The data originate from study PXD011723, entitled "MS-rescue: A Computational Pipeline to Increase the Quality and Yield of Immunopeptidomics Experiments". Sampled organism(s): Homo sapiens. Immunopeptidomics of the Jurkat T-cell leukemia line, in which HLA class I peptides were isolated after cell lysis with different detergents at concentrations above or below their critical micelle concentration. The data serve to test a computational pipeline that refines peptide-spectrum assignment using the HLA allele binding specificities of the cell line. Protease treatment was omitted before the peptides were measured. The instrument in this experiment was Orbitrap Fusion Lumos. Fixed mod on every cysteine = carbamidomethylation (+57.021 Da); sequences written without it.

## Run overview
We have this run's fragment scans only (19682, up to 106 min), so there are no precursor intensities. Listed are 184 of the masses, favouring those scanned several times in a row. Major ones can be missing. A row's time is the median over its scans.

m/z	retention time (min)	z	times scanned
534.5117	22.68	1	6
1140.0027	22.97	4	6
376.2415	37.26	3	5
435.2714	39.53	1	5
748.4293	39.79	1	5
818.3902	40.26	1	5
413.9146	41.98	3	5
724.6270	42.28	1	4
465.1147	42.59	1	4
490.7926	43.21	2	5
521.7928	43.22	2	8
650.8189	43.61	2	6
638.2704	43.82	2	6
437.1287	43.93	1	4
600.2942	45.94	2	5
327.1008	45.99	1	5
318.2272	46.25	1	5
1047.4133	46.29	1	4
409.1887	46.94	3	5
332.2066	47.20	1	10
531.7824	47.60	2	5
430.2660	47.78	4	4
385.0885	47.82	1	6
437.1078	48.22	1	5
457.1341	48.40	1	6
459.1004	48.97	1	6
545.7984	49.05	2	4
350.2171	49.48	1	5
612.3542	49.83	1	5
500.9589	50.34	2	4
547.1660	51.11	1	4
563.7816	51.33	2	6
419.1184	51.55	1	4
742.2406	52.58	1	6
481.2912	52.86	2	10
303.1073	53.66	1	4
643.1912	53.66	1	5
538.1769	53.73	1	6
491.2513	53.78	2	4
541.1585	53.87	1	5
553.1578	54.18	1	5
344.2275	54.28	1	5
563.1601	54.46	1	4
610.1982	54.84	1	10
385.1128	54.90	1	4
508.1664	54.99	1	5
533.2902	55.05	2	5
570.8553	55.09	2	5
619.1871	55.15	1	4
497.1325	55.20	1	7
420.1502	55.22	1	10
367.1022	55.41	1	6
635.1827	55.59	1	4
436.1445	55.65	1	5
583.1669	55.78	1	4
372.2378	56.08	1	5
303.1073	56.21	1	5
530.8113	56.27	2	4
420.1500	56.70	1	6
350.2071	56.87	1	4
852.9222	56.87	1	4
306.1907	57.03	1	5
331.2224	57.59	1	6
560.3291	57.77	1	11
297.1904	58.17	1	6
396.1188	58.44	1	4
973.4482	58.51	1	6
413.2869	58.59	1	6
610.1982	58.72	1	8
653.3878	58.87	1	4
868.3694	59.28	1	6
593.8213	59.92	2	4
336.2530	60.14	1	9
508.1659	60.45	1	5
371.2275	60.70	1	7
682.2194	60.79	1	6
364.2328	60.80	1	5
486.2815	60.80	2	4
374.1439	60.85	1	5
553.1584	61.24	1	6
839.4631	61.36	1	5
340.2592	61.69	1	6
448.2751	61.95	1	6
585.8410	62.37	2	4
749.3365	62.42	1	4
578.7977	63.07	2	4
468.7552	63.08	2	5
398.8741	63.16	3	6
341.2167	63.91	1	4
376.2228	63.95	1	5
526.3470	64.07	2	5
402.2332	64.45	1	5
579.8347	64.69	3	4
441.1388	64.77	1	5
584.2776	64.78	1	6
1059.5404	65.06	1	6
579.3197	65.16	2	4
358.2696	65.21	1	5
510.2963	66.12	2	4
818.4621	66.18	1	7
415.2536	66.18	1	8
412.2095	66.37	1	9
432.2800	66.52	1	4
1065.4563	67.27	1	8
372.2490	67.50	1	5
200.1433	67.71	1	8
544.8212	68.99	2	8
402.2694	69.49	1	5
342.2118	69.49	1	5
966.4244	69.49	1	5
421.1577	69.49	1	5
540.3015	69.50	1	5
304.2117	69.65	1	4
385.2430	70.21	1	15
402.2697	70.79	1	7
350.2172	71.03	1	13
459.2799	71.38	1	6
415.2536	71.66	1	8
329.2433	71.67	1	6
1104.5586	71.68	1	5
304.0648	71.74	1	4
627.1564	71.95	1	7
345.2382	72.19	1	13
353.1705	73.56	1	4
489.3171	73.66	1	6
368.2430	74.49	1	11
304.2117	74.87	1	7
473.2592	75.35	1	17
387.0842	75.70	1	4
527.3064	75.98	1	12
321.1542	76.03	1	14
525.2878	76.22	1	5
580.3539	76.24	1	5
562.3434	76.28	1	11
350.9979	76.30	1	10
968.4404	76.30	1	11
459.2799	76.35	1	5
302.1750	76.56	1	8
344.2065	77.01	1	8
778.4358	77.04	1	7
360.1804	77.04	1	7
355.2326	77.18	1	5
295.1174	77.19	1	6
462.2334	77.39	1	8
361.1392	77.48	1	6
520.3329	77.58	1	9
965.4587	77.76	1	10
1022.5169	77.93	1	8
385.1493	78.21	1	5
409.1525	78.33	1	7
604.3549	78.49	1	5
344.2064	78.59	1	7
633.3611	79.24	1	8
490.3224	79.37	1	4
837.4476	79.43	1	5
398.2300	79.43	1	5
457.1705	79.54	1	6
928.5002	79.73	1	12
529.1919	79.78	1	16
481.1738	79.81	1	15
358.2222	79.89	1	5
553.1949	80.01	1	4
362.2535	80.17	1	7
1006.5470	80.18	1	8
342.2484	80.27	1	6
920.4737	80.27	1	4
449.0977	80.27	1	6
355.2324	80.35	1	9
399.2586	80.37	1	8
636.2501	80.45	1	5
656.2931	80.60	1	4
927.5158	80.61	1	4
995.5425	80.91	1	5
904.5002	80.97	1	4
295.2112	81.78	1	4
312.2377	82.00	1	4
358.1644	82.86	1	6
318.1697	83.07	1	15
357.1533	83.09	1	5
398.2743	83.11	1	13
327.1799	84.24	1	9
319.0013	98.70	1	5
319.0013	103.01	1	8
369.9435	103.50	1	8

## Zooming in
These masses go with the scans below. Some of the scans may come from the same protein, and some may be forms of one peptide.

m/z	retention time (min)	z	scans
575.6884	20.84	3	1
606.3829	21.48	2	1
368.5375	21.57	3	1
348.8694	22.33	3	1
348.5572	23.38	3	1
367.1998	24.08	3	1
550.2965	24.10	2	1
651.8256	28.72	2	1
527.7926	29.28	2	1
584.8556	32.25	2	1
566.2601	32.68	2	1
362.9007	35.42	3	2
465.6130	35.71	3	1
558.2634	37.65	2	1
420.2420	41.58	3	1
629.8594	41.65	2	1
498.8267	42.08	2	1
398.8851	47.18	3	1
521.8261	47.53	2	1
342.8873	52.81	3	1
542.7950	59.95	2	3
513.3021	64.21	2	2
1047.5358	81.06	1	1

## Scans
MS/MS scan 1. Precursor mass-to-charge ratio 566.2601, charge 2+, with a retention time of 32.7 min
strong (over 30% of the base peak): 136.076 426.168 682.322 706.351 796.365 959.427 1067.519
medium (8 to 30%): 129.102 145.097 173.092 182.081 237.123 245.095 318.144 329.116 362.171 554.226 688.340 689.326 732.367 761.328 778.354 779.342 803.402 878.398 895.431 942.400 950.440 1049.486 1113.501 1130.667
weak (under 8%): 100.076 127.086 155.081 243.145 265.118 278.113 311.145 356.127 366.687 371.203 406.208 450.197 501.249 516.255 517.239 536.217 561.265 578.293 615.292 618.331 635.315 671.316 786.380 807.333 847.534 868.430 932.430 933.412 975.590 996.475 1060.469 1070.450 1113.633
Best candidate: ATYNKQPM(ox)Y (prob. 99%)
Protein: DNA (cytosine-5)-methyltransferase 3A (DNMT3A, Q9Y6K1)
Matched peaks:
182.081: y1
329.116: y2
426.168: y3
554.226: y4
682.322: y5
796.365: y6
959.427: y7
1060.469: y8
173.092: b2
450.197: b4
578.293: b5
706.351: b6
803.402: b7
950.440: b8
265.118: y2-CH4SO
362.171: y3-CH4SO
536.217: y4-H2O
732.367: y6-CH4SO
779.342: y6-NH3
895.431: y7-CH4SO
942.400: y7-NH3
996.475: y8-CH4SO
155.081: b2-H2O
318.144: b3-H2O
561.265: b5-NH3
688.340: b6-H2O
689.326: b6-NH3
786.380: b7-NH3
932.430: b8-H2O
933.412: b8-NH3
145.097: a2
243.145: internal NK
245.095: internal PM(ox)
278.113: internal YN
371.203: internal NKQ
406.208: internal YNK
501.249: internal KQPM(ox)
136.076: imm. Y

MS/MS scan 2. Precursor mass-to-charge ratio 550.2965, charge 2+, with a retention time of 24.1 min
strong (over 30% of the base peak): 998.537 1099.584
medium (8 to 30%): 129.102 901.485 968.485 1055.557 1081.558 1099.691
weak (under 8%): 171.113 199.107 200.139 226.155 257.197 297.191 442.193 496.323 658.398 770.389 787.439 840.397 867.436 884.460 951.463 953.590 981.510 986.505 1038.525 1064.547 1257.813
Best candidate: TPNENRQKL (prob. 99%)
Protein: Polycomb protein SUZ12 (SUZ12, Q15022)
Matched peaks:
658.398: y5
787.439: y6
901.485: y7
998.537: y8
199.107: b2
442.193: b4
840.397: b7
968.485: b8
884.460: y7-NH3
981.510: y8-NH3
951.463: b8-NH3
171.113: a2
1099.584: prec

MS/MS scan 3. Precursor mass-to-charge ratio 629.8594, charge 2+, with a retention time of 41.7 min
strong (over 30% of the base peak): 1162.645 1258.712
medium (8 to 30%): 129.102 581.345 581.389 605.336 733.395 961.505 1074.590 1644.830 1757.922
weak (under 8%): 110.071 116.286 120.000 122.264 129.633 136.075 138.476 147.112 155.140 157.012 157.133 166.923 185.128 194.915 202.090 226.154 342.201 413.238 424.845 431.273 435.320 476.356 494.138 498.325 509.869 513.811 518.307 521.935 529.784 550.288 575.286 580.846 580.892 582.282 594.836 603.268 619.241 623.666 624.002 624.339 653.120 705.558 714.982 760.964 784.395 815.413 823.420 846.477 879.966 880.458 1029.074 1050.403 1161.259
Best candidate: ALLDIQSSGRAK (prob. 99%)
Protein: Eukaryotic translation initiation factor 3 subunit C-like protein (EIF3CL, B5ME19) (or a close relative)
Matched peaks:
147.112: y1
431.273: y4
518.307: y5
605.336: y6
733.395: y7
846.477: y8
961.505: y9
1074.590: y10
185.128: b2
413.238: b4
129.102: y1-H2O
157.133: a2
1258.712: prec
342.201: internal LLD

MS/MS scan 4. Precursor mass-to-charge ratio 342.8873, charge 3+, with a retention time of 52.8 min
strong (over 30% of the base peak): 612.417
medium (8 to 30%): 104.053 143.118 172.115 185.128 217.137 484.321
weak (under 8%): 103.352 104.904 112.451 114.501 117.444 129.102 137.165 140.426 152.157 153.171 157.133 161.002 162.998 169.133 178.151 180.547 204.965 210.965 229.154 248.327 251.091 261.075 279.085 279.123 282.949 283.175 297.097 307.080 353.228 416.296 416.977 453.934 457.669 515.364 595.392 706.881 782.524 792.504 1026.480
Best candidate: MLAVPVRLK (prob. 98%)
Protein: Putative uncharacterized protein ZNF436-AS1 (ZNF436-AS1, Q8NC38)
Matched peaks:
416.296: y3
515.364: y4
612.417: y5
782.524: y7
129.102: y1-H2O
595.392: y5-NH3
217.137: a2
157.133: internal LA-CO
185.128: internal LA
353.228: internal PVR
104.053: imm. M

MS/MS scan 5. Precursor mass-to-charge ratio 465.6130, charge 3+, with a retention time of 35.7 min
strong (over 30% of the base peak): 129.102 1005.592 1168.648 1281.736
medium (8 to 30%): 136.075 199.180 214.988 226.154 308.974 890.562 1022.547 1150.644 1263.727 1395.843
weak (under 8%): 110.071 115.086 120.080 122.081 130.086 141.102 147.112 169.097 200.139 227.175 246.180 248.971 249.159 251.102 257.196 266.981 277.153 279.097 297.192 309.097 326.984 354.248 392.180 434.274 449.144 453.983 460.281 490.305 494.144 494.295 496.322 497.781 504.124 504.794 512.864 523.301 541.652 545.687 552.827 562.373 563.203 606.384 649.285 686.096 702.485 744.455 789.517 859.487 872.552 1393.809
Best candidate: ILYDTSSKKLVK (prob. 99%)
Protein: Protein NEDD1 (NEDD1, Q8NHV4)
Matched peaks:
147.112: y1
246.180: y2
702.485: y6
789.517: y7
890.562: y8
1005.592: y9
1168.648: y10
1281.736: y11
227.175: b2
129.102: y1-H2O
130.086: y1-NH3
872.552: y8-H2O
494.295: y9-H2O 2+
1150.644: y10-H2O
1263.727: y11-H2O
199.180: a2
249.159: internal LY-CO
251.102: internal YD-CO
257.196: internal KK
277.153: internal LY
279.097: internal YD
392.180: internal LYD
136.075: imm. Y

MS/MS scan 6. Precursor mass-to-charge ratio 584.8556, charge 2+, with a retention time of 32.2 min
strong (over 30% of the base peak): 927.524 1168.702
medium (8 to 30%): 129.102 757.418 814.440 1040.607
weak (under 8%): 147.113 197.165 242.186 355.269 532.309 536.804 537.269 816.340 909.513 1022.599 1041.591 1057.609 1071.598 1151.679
Best candidate: KILGPQGNTIK (prob. 99%)
Protein: KH domain-containing, RNA-binding, signal transduction-associated protein 1 (KHDRBS1, Q07666)
Matched peaks:
147.113: y1
532.309: y5
757.418: y7
814.440: y8
927.524: y9
1040.607: y10
242.186: b2
355.269: b3
909.513: b9
1022.599: b10
129.102: y1-H2O
1168.702: prec

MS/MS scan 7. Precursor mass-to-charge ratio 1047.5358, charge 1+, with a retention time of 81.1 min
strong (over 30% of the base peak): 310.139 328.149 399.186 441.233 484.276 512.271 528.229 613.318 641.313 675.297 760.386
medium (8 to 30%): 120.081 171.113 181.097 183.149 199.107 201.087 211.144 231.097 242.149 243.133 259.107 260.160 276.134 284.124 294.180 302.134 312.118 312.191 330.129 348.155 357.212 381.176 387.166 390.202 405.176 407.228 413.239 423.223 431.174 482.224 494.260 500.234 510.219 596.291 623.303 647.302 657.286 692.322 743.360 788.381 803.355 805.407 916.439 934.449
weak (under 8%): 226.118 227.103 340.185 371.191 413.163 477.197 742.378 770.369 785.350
Best candidate: LPTEAEFQL (prob. 99%)
Protein: Terminal nucleotidyltransferase 5C (TENT5C, Q5VWP2)
Matched peaks:
260.160: y2
407.228: y3
934.449: y8
211.144: b2
312.191: b3
441.233: b4
512.271: b5
641.313: b6
788.381: b7
916.439: b8
242.149: y2-H2O
423.223: b4-H2O
494.260: b5-H2O
623.303: b6-H2O
770.369: b7-H2O
183.149: a2
413.239: a4
484.276: a5
613.318: a6
760.386: a7
284.124: internal TEA-H2O
302.134: internal TEA
310.139: internal PTE-H2O
312.118: internal EAE-H2O
328.149: internal PTE
330.129: internal EAE
348.155: internal AEF
387.166: internal EFQ-H2O
399.186: internal PTEA
405.176: internal EFQ
431.174: internal TEAE
477.197: internal EAEF
528.229: internal PTEAE
675.297: internal PTEAEF
120.081: imm. F

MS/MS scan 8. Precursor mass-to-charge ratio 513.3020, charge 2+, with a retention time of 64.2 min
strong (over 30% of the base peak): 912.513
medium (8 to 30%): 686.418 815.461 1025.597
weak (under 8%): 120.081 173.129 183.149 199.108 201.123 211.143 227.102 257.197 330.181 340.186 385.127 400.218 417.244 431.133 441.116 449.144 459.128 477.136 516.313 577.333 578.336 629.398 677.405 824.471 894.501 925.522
Best candidate: LPEGIVEIR (prob. 99%)
Protein: Slit homolog 3 protein (SLIT3, O75094)
Matched peaks:
417.244: y3
516.313: y4
629.398: y5
686.418: y6
815.461: y7
912.513: y8
211.143: b2
340.186: b3
400.218: y3-NH3
894.501: y8-H2O
183.149: a2
1025.597: prec
199.108: internal PE-CO
227.102: internal PE

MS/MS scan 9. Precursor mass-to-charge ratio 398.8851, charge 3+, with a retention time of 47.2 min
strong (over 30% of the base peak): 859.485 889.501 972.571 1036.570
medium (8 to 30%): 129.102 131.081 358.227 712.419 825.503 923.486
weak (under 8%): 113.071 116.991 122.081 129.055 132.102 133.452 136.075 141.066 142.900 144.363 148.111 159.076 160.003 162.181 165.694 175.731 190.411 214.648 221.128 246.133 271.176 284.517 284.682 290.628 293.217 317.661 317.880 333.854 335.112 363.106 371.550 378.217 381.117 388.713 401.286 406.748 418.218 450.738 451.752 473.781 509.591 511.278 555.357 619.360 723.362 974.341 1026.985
Best candidate: GTFNRAM(ox)LRL (prob. 98%)
Protein: Cytoplasmic dynein 1 heavy chain 1 (DYNC1H1, Q14204)
Matched peaks:
132.102: y1
401.286: y3
619.360: y5
889.501: y7
1036.570: y8
159.076: b2
271.176: y2-NH3
555.357: y5-CH4SO
825.503: y7-CH4SO
972.571: y8-CH4SO
141.066: b2-H2O
131.081: a2
418.218: internal FNR

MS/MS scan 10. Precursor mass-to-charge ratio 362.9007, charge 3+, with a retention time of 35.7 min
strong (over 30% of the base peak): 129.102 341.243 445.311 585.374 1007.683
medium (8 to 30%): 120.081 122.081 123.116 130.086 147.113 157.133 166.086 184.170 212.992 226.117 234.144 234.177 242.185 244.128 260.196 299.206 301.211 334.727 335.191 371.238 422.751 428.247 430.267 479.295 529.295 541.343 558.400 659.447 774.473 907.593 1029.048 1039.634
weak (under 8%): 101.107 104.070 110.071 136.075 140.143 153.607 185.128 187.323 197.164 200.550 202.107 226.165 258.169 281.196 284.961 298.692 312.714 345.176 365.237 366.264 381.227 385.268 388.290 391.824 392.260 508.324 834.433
Best candidate: ALKDTIGKLK (prob. 99%)
Protein: Outer dense fiber protein 2 (ODF2, Q5BJF6)
Matched peaks:
147.113: y1
260.196: y2
388.290: y3
445.311: y4
558.400: y5
659.447: y6
774.473: y7
508.324: y9 2+
185.128: b2
428.247: b4
529.295: b5
129.102: y1-H2O
130.086: y1-NH3
242.185: y2-H2O
157.133: a2
299.206: internal IGK
345.176: internal KDT
101.107: imm. K

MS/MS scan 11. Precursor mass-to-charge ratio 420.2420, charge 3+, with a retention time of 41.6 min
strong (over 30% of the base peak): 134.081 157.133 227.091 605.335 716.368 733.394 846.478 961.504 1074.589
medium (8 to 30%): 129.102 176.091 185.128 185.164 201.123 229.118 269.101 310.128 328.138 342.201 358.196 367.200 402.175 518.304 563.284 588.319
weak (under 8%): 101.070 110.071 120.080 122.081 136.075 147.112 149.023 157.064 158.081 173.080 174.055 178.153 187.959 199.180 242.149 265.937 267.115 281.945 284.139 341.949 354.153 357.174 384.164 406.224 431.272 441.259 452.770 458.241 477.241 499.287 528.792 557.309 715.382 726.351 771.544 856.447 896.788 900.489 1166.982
Same neutral mass as scan 3, at another charge and at about the same time. Recurring here: scan 3's y1, y4, y5, y6, y7, y8, y9 and y10.
Best candidate: ALLDIQSSGRAK (prob. 99%)
Protein: Eukaryotic translation initiation factor 3 subunit C-like protein (EIF3CL, B5ME19) (or a close relative)
Matched peaks:
147.112: y1
431.272: y4
518.304: y5
605.335: y6
733.394: y7
367.200: y7 2+
846.478: y8
961.504: y9
1074.589: y10
185.128: b2
129.102: y1-H2O
201.123: y2-NH3
715.382: y7-H2O
716.368: y7-NH3
358.196: y7-H2O 2+
528.792: y10-H2O 2+
157.133: a2
229.118: internal LD
242.149: internal IQ
342.201: internal LLD
357.174: internal DIQ
101.070: imm. Q

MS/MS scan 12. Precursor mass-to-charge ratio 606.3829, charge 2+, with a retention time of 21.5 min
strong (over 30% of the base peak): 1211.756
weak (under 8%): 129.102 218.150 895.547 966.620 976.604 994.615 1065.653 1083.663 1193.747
Best candidate: KVRGQTPKVAK (prob. 90%)
Protein: Ubiquitin-like FUBI-ribosomal protein eS30 fusion protein (FAU, P62861)
Matched peaks:
218.150: y2
1083.663: y10
895.547: b8
994.615: b9
1065.653: b10
129.102: y1-H2O
976.604: b9-H2O
966.620: a9
1211.756: prec

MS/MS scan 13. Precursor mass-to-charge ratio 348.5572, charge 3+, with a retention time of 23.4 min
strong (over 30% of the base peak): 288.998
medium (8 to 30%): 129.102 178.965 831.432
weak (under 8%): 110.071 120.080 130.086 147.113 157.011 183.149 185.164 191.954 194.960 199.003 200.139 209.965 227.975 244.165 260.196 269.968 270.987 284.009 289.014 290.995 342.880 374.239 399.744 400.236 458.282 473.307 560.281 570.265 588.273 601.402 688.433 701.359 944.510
Best candidate: KVQSKVNLK (prob. 90%)
Protein: Cytoplasmic dynein 1 heavy chain 1 (DYNC1H1, Q14204)
Matched peaks:
147.113: y1
260.196: y2
374.239: y3
473.307: y4
601.402: y5
688.433: y6
458.282: y8 2+
129.102: y1-H2O
130.086: y1-NH3
399.744: y7-H2O 2+
400.236: y7-NH3 2+
342.880: prec-NH3 3+

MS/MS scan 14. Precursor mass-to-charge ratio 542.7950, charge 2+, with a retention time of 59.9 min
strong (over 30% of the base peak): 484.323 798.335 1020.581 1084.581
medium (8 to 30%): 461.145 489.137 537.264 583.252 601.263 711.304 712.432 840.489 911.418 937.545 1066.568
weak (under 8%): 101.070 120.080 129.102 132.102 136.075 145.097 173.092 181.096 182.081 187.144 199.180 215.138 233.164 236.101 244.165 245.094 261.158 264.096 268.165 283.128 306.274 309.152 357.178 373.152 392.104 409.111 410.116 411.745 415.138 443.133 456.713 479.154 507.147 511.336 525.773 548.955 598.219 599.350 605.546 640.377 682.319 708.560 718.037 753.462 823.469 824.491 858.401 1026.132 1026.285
Best candidate: M(ox)PQLDPRVL (prob. 99%)
Protein: Bystin (BYSL, Q13895)
Matched peaks:
132.102: y1
484.323: y4
599.350: y5
712.432: y6
840.489: y7
937.545: y8
245.094: b2
373.152: b3
601.263: b5
823.469: y7-NH3
411.745: y7-H2O 2+
181.096: b2-CH4SO
309.152: b3-CH4SO
537.264: b5-CH4SO
583.252: b5-H2O
1084.581: prec
357.178: internal QLD
101.070: imm. Q

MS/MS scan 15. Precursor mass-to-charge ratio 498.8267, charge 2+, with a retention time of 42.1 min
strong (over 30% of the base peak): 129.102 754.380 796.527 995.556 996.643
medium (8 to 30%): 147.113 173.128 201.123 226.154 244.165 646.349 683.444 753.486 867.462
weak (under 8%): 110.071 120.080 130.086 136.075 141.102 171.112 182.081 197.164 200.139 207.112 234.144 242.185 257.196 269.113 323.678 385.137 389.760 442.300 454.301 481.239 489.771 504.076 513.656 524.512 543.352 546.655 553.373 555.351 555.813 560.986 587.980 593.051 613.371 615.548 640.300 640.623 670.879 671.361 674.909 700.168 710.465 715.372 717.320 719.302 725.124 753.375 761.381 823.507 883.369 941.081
Best candidate: SILKTPLPK (prob. 99%)
Protein: U2 snRNP-associated SURP motif-containing protein (U2SURP, O15042)
Matched peaks:
147.113: y1
244.165: y2
454.301: y4
555.351: y5
683.444: y6
796.527: y7
201.123: b2
442.300: b4
543.352: b5
753.486: b7
129.102: y1-H2O
130.086: y1-NH3
226.154: y2-H2O
389.760: y7-H2O 2+
173.128: a2
996.643: prec

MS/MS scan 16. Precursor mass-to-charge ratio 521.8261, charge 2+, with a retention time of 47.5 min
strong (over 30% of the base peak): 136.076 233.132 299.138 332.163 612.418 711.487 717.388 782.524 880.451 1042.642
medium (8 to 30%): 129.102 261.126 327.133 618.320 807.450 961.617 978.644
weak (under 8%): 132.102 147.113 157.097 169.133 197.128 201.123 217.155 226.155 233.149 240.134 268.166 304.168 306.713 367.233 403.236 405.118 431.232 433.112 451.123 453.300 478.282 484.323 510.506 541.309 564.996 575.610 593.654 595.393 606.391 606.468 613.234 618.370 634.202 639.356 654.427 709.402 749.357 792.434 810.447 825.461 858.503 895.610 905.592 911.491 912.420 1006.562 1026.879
Best candidate: M(ox)LAVPVRLK (prob. 99%)
Protein: Putative uncharacterized protein ZNF436-AS1 (ZNF436-AS1, Q8NC38)
Matched peaks:
147.113: y1
612.418: y5
306.713: y5 2+
711.487: y6
782.524: y7
895.610: y8
261.126: b2
332.163: b3
431.232: b4
129.102: y1-H2O
595.393: y5-NH3
197.128: b2-CH4SO
268.166: b3-CH4SO
367.233: b4-CH4SO
233.132: a2
304.168: a3
403.236: a4
1042.642: prec

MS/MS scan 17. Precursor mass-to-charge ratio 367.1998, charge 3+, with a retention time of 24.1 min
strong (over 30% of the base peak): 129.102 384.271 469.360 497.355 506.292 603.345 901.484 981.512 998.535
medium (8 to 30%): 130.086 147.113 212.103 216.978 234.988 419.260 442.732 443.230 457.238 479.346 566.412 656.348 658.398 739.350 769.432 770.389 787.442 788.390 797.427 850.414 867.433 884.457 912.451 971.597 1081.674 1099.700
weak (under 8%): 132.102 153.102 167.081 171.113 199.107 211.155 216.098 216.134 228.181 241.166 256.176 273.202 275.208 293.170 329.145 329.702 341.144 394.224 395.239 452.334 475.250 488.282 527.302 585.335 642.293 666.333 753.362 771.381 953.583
The same neutral mass as scan 2, in a different charge state and at about the same time. Recurring here: scan 2's b2, y5, y6, y7 and y8.
Best candidate: TPNENRQKL (prob. 99%)
Protein: Polycomb protein SUZ12 (SUZ12, Q15022)
Matched peaks:
132.102: y1
658.398: y5
329.702: y5 2+
787.442: y6
394.224: y6 2+
901.484: y7
998.535: y8
199.107: b2
769.432: y6-H2O
884.457: y7-NH3
442.732: y7-NH3 2+
981.512: y8-NH3
171.113: a2
341.144: internal PNE
527.302: internal NRQK
739.350: internal PNENRQ
Probable co-eluting peptide: RVKLPSGSKK, charge 3, m/z 367.24; its peaks: y1 147.113, b2 256.176, y2 275.208, b3 384.271, y4 419.260, b4 497.355, y5 506.292, y6 603.345, b9 953.583

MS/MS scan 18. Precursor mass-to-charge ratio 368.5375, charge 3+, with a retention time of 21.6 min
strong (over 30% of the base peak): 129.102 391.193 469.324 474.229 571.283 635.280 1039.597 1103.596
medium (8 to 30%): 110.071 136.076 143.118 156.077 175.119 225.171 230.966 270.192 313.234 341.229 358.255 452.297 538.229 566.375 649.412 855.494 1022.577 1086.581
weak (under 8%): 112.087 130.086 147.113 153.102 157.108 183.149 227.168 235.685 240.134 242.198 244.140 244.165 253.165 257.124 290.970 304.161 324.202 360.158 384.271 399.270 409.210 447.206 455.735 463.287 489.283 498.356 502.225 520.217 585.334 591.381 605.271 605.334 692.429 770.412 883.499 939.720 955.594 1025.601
Best candidate: RLAKPM(ox)SER (prob. 99%)
Protein: Kinesin-like protein KIF21B (KIF21B, O75037)
Matched peaks:
175.119: y1
304.161: y2
391.193: y3
538.229: y4
635.280: y5
270.192: b2
341.229: b3
469.324: b4
566.375: b5
157.108: y1-H2O
474.229: y4-CH4SO
520.217: y4-H2O
571.283: y5-CH4SO
770.412: y7-CH4SO
883.499: y8-CH4SO
253.165: b2-NH3
324.202: b3-NH3
452.297: b4-NH3
649.412: b6-CH4SO
242.198: a2
313.234: a3
1103.596: prec
112.087: imm. R-NH3

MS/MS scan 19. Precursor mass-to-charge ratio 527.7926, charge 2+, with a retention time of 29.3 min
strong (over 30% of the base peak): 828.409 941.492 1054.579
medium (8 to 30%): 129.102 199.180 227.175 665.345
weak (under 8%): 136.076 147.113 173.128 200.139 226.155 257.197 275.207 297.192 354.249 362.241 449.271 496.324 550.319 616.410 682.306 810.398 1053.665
Compared with scan 5, the neutral mass is about 340.25 Da lighter. The peaks in common include scan 5's b2 and y1. Shifted by that mass: scan 5's y6 to 362.241 (y3 here), y7 to 449.271 (y4 here), y8 to 550.319 (y5 here), y9 to 665.345 (y6 here), y10 to 828.409 (y7 here).
Best candidate: ILYDTSSKK (prob. 99%)
Protein: Protein NEDD1 (NEDD1, Q8NHV4)
Matched peaks:
147.113: y1
275.207: y2
362.241: y3
449.271: y4
550.319: y5
665.345: y6
828.409: y7
941.492: y8
227.175: b2
129.102: y1-H2O
257.197: y2-H2O
810.398: y7-H2O
199.180: a2
1054.579: prec
136.076: imm. Y

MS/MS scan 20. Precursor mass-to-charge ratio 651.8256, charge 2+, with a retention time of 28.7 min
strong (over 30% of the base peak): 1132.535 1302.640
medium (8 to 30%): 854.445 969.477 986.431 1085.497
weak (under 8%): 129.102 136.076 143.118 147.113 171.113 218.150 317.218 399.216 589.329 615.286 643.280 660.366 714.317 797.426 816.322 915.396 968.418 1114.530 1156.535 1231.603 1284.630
Best candidate: AVYDGHAGSQVAK (prob. 99%)
Protein: Protein phosphatase 1A (PPM1A, P35813)
Matched peaks:
147.113: y1
218.150: y2
317.218: y3
589.329: y6
660.366: y7
797.426: y8
399.216: y8 2+
854.445: y9
969.477: y10
1132.535: y11
1231.603: y12
171.113: b2
643.280: b6
714.317: b7
986.431: b10
1085.497: b11
1156.535: b12
129.102: y1-H2O
1114.530: y11-H2O
968.418: b10-H2O
143.118: a2
615.286: a6
1302.640: prec
136.076: imm. Y

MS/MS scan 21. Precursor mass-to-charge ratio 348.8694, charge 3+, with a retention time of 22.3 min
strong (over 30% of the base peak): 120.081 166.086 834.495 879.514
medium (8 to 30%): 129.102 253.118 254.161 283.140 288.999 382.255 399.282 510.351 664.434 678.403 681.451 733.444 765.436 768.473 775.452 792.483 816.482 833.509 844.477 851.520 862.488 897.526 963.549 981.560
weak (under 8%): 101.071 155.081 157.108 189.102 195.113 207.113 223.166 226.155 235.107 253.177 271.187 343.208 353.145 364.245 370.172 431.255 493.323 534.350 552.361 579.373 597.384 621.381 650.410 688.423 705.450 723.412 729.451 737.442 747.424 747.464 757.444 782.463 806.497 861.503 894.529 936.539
Best candidate: RPKKPGQSF (prob. 99%)
Protein: U2 snRNP-associated SURP motif-containing protein (U2SURP, O15042)
Matched peaks:
166.086: y1
253.118: y2
254.161: b2
382.255: b3
510.351: b4
792.483: b7
879.514: b8
235.107: y2-H2O
364.245: b3-H2O
493.323: b4-NH3
775.452: b7-NH3
861.503: b8-H2O
862.488: b8-NH3
431.255: b8-H2O 2+
851.520: a8
155.081: internal PG
226.155: internal PK
283.140: internal PGQ
370.172: internal PGQS
101.071: imm. Q
120.081: imm. F

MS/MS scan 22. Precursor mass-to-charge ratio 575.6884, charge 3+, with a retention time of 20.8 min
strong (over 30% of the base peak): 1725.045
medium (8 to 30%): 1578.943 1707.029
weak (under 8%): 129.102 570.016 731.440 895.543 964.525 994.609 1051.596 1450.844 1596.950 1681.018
Against scan 12, this peptide measures about 513.29 Da heavier. Shared peaks include that scan's b8 and b9. Moved by the same mass: that scan's b10 to 1578.943 (b14 here), y2 to 731.440 (y6 here), y10 to 1596.950 (y14 here).
Best candidate: KVRGQTPKVAKQEKK (prob. 90%)
Protein: Ubiquitin-like FUBI-ribosomal protein eS30 fusion protein (FAU, P62861)
Matched peaks:
731.440: y6
1596.950: y14
895.543: b8
994.609: b9
1450.844: b13
1578.943: b14
129.102: y1-H2O
570.016: prec-NH3 3+
1725.045: prec

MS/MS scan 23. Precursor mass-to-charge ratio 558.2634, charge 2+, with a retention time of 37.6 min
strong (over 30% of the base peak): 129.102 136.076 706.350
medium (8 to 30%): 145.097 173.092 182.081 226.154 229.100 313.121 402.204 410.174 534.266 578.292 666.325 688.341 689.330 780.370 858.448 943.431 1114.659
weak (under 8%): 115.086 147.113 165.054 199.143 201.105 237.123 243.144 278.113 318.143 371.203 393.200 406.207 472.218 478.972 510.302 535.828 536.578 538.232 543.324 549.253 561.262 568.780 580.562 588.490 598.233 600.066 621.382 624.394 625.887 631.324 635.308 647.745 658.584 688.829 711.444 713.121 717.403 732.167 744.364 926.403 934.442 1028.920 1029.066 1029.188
Relative to scan 1, this peptide measures about 15.99 Da lighter. The peaks in common include scan 1's b2, b5, b6 and y1. Moved by the same mass: that scan's b8 to 934.442, y2 to 313.121, y3 to 410.174, y4 to 538.232, y5 to 666.325.
Best candidate: ATYNKQPMY (prob. 99%)
Protein: DNA (cytosine-5)-methyltransferase 3A (DNMT3A, Q9Y6K1)
Matched peaks:
182.081: y1
313.121: y2
410.174: y3
538.232: y4
666.325: y5
780.370: y6
943.431: y7
472.218: y7 2+
173.092: b2
578.292: b5
706.350: b6
402.204: b7 2+
934.442: b8
926.403: y7-NH3
318.143: b3-H2O
561.262: b5-NH3
688.341: b6-H2O
689.330: b6-NH3
393.200: b7-H2O 2+
145.097: a2
549.253: prec-H2O 2+
201.105: internal PM-CO
229.100: internal PM
243.144: internal NK
278.113: internal YN
371.203: internal NKQ
406.207: internal YNK
534.266: internal YNKQ
136.076: imm. Y

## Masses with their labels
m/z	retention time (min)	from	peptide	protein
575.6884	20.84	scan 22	KVRGQTPKVAKQEKK	FAU
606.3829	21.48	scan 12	KVRGQTPKVAK	FAU
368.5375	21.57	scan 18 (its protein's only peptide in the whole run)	RLAKPM(ox)SER	KIF21B (rests on one peptide)
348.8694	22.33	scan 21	RPKKPGQSF	U2SURP
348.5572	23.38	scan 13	KVQSKVNLK	DYNC1H1
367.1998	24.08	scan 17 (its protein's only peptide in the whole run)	TPNENRQKL	SUZ12 (rests on one peptide)
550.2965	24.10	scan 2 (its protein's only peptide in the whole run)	TPNENRQKL	SUZ12 (rests on one peptide)
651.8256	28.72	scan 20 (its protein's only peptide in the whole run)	AVYDGHAGSQVAK	PPM1A (rests on one peptide)
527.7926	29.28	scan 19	ILYDTSSKK	NEDD1
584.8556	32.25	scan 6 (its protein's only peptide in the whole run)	KILGPQGNTIK	KHDRBS1 (rests on one peptide)
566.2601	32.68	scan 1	ATYNKQPM(ox)Y	DNMT3A
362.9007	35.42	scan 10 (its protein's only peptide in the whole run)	ALKDTIGKLK	ODF2 (rests on one peptide)
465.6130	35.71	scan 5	ILYDTSSKKLVK	NEDD1
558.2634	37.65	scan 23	ATYNKQPMY	DNMT3A
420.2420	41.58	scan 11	ALLDIQSSGRAK	EIF3CL (or a close relative)
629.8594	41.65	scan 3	ALLDIQSSGRAK	EIF3CL (or a close relative)
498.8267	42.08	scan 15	SILKTPLPK	U2SURP
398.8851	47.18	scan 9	GTFNRAM(ox)LRL	DYNC1H1
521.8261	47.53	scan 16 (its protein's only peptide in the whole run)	M(ox)LAVPVRLK	ZNF436-AS1 (rests on one peptide)
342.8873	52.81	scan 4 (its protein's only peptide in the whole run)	MLAVPVRLK	ZNF436-AS1 (rests on one peptide)
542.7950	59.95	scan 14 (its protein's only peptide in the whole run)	M(ox)PQLDPRVL	BYSL (rests on one peptide)
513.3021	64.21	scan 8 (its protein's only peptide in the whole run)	LPEGIVEIR	SLIT3 (rests on one peptide)
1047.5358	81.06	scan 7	LPTEAEFQL	TENT5C

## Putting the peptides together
- Scans 5 and 19: 2 peptides of Protein NEDD1 (NEDD1, Q8NHV4). These scans cover residues 232-243 of its 660 residues.
- Scans 9 and 13: 2 peptides of Cytoplasmic dynein 1 heavy chain 1 (DYNC1H1, Q14204). These scans cover residues 1111-1119 and 2749-2758 of its 4646 residues.
- Scans 12 and 22: 2 peptides of Ubiquitin-like FUBI-ribosomal protein eS30 fusion protein (FAU, P62861). These scans cover residues 85-99 of its 133 residues.
- Scans 15 and 21: 2 peptides of U2 snRNP-associated SURP motif-containing protein (U2SURP, O15042). These scans cover residues 582-590 and 863-871 of its 1029 residues.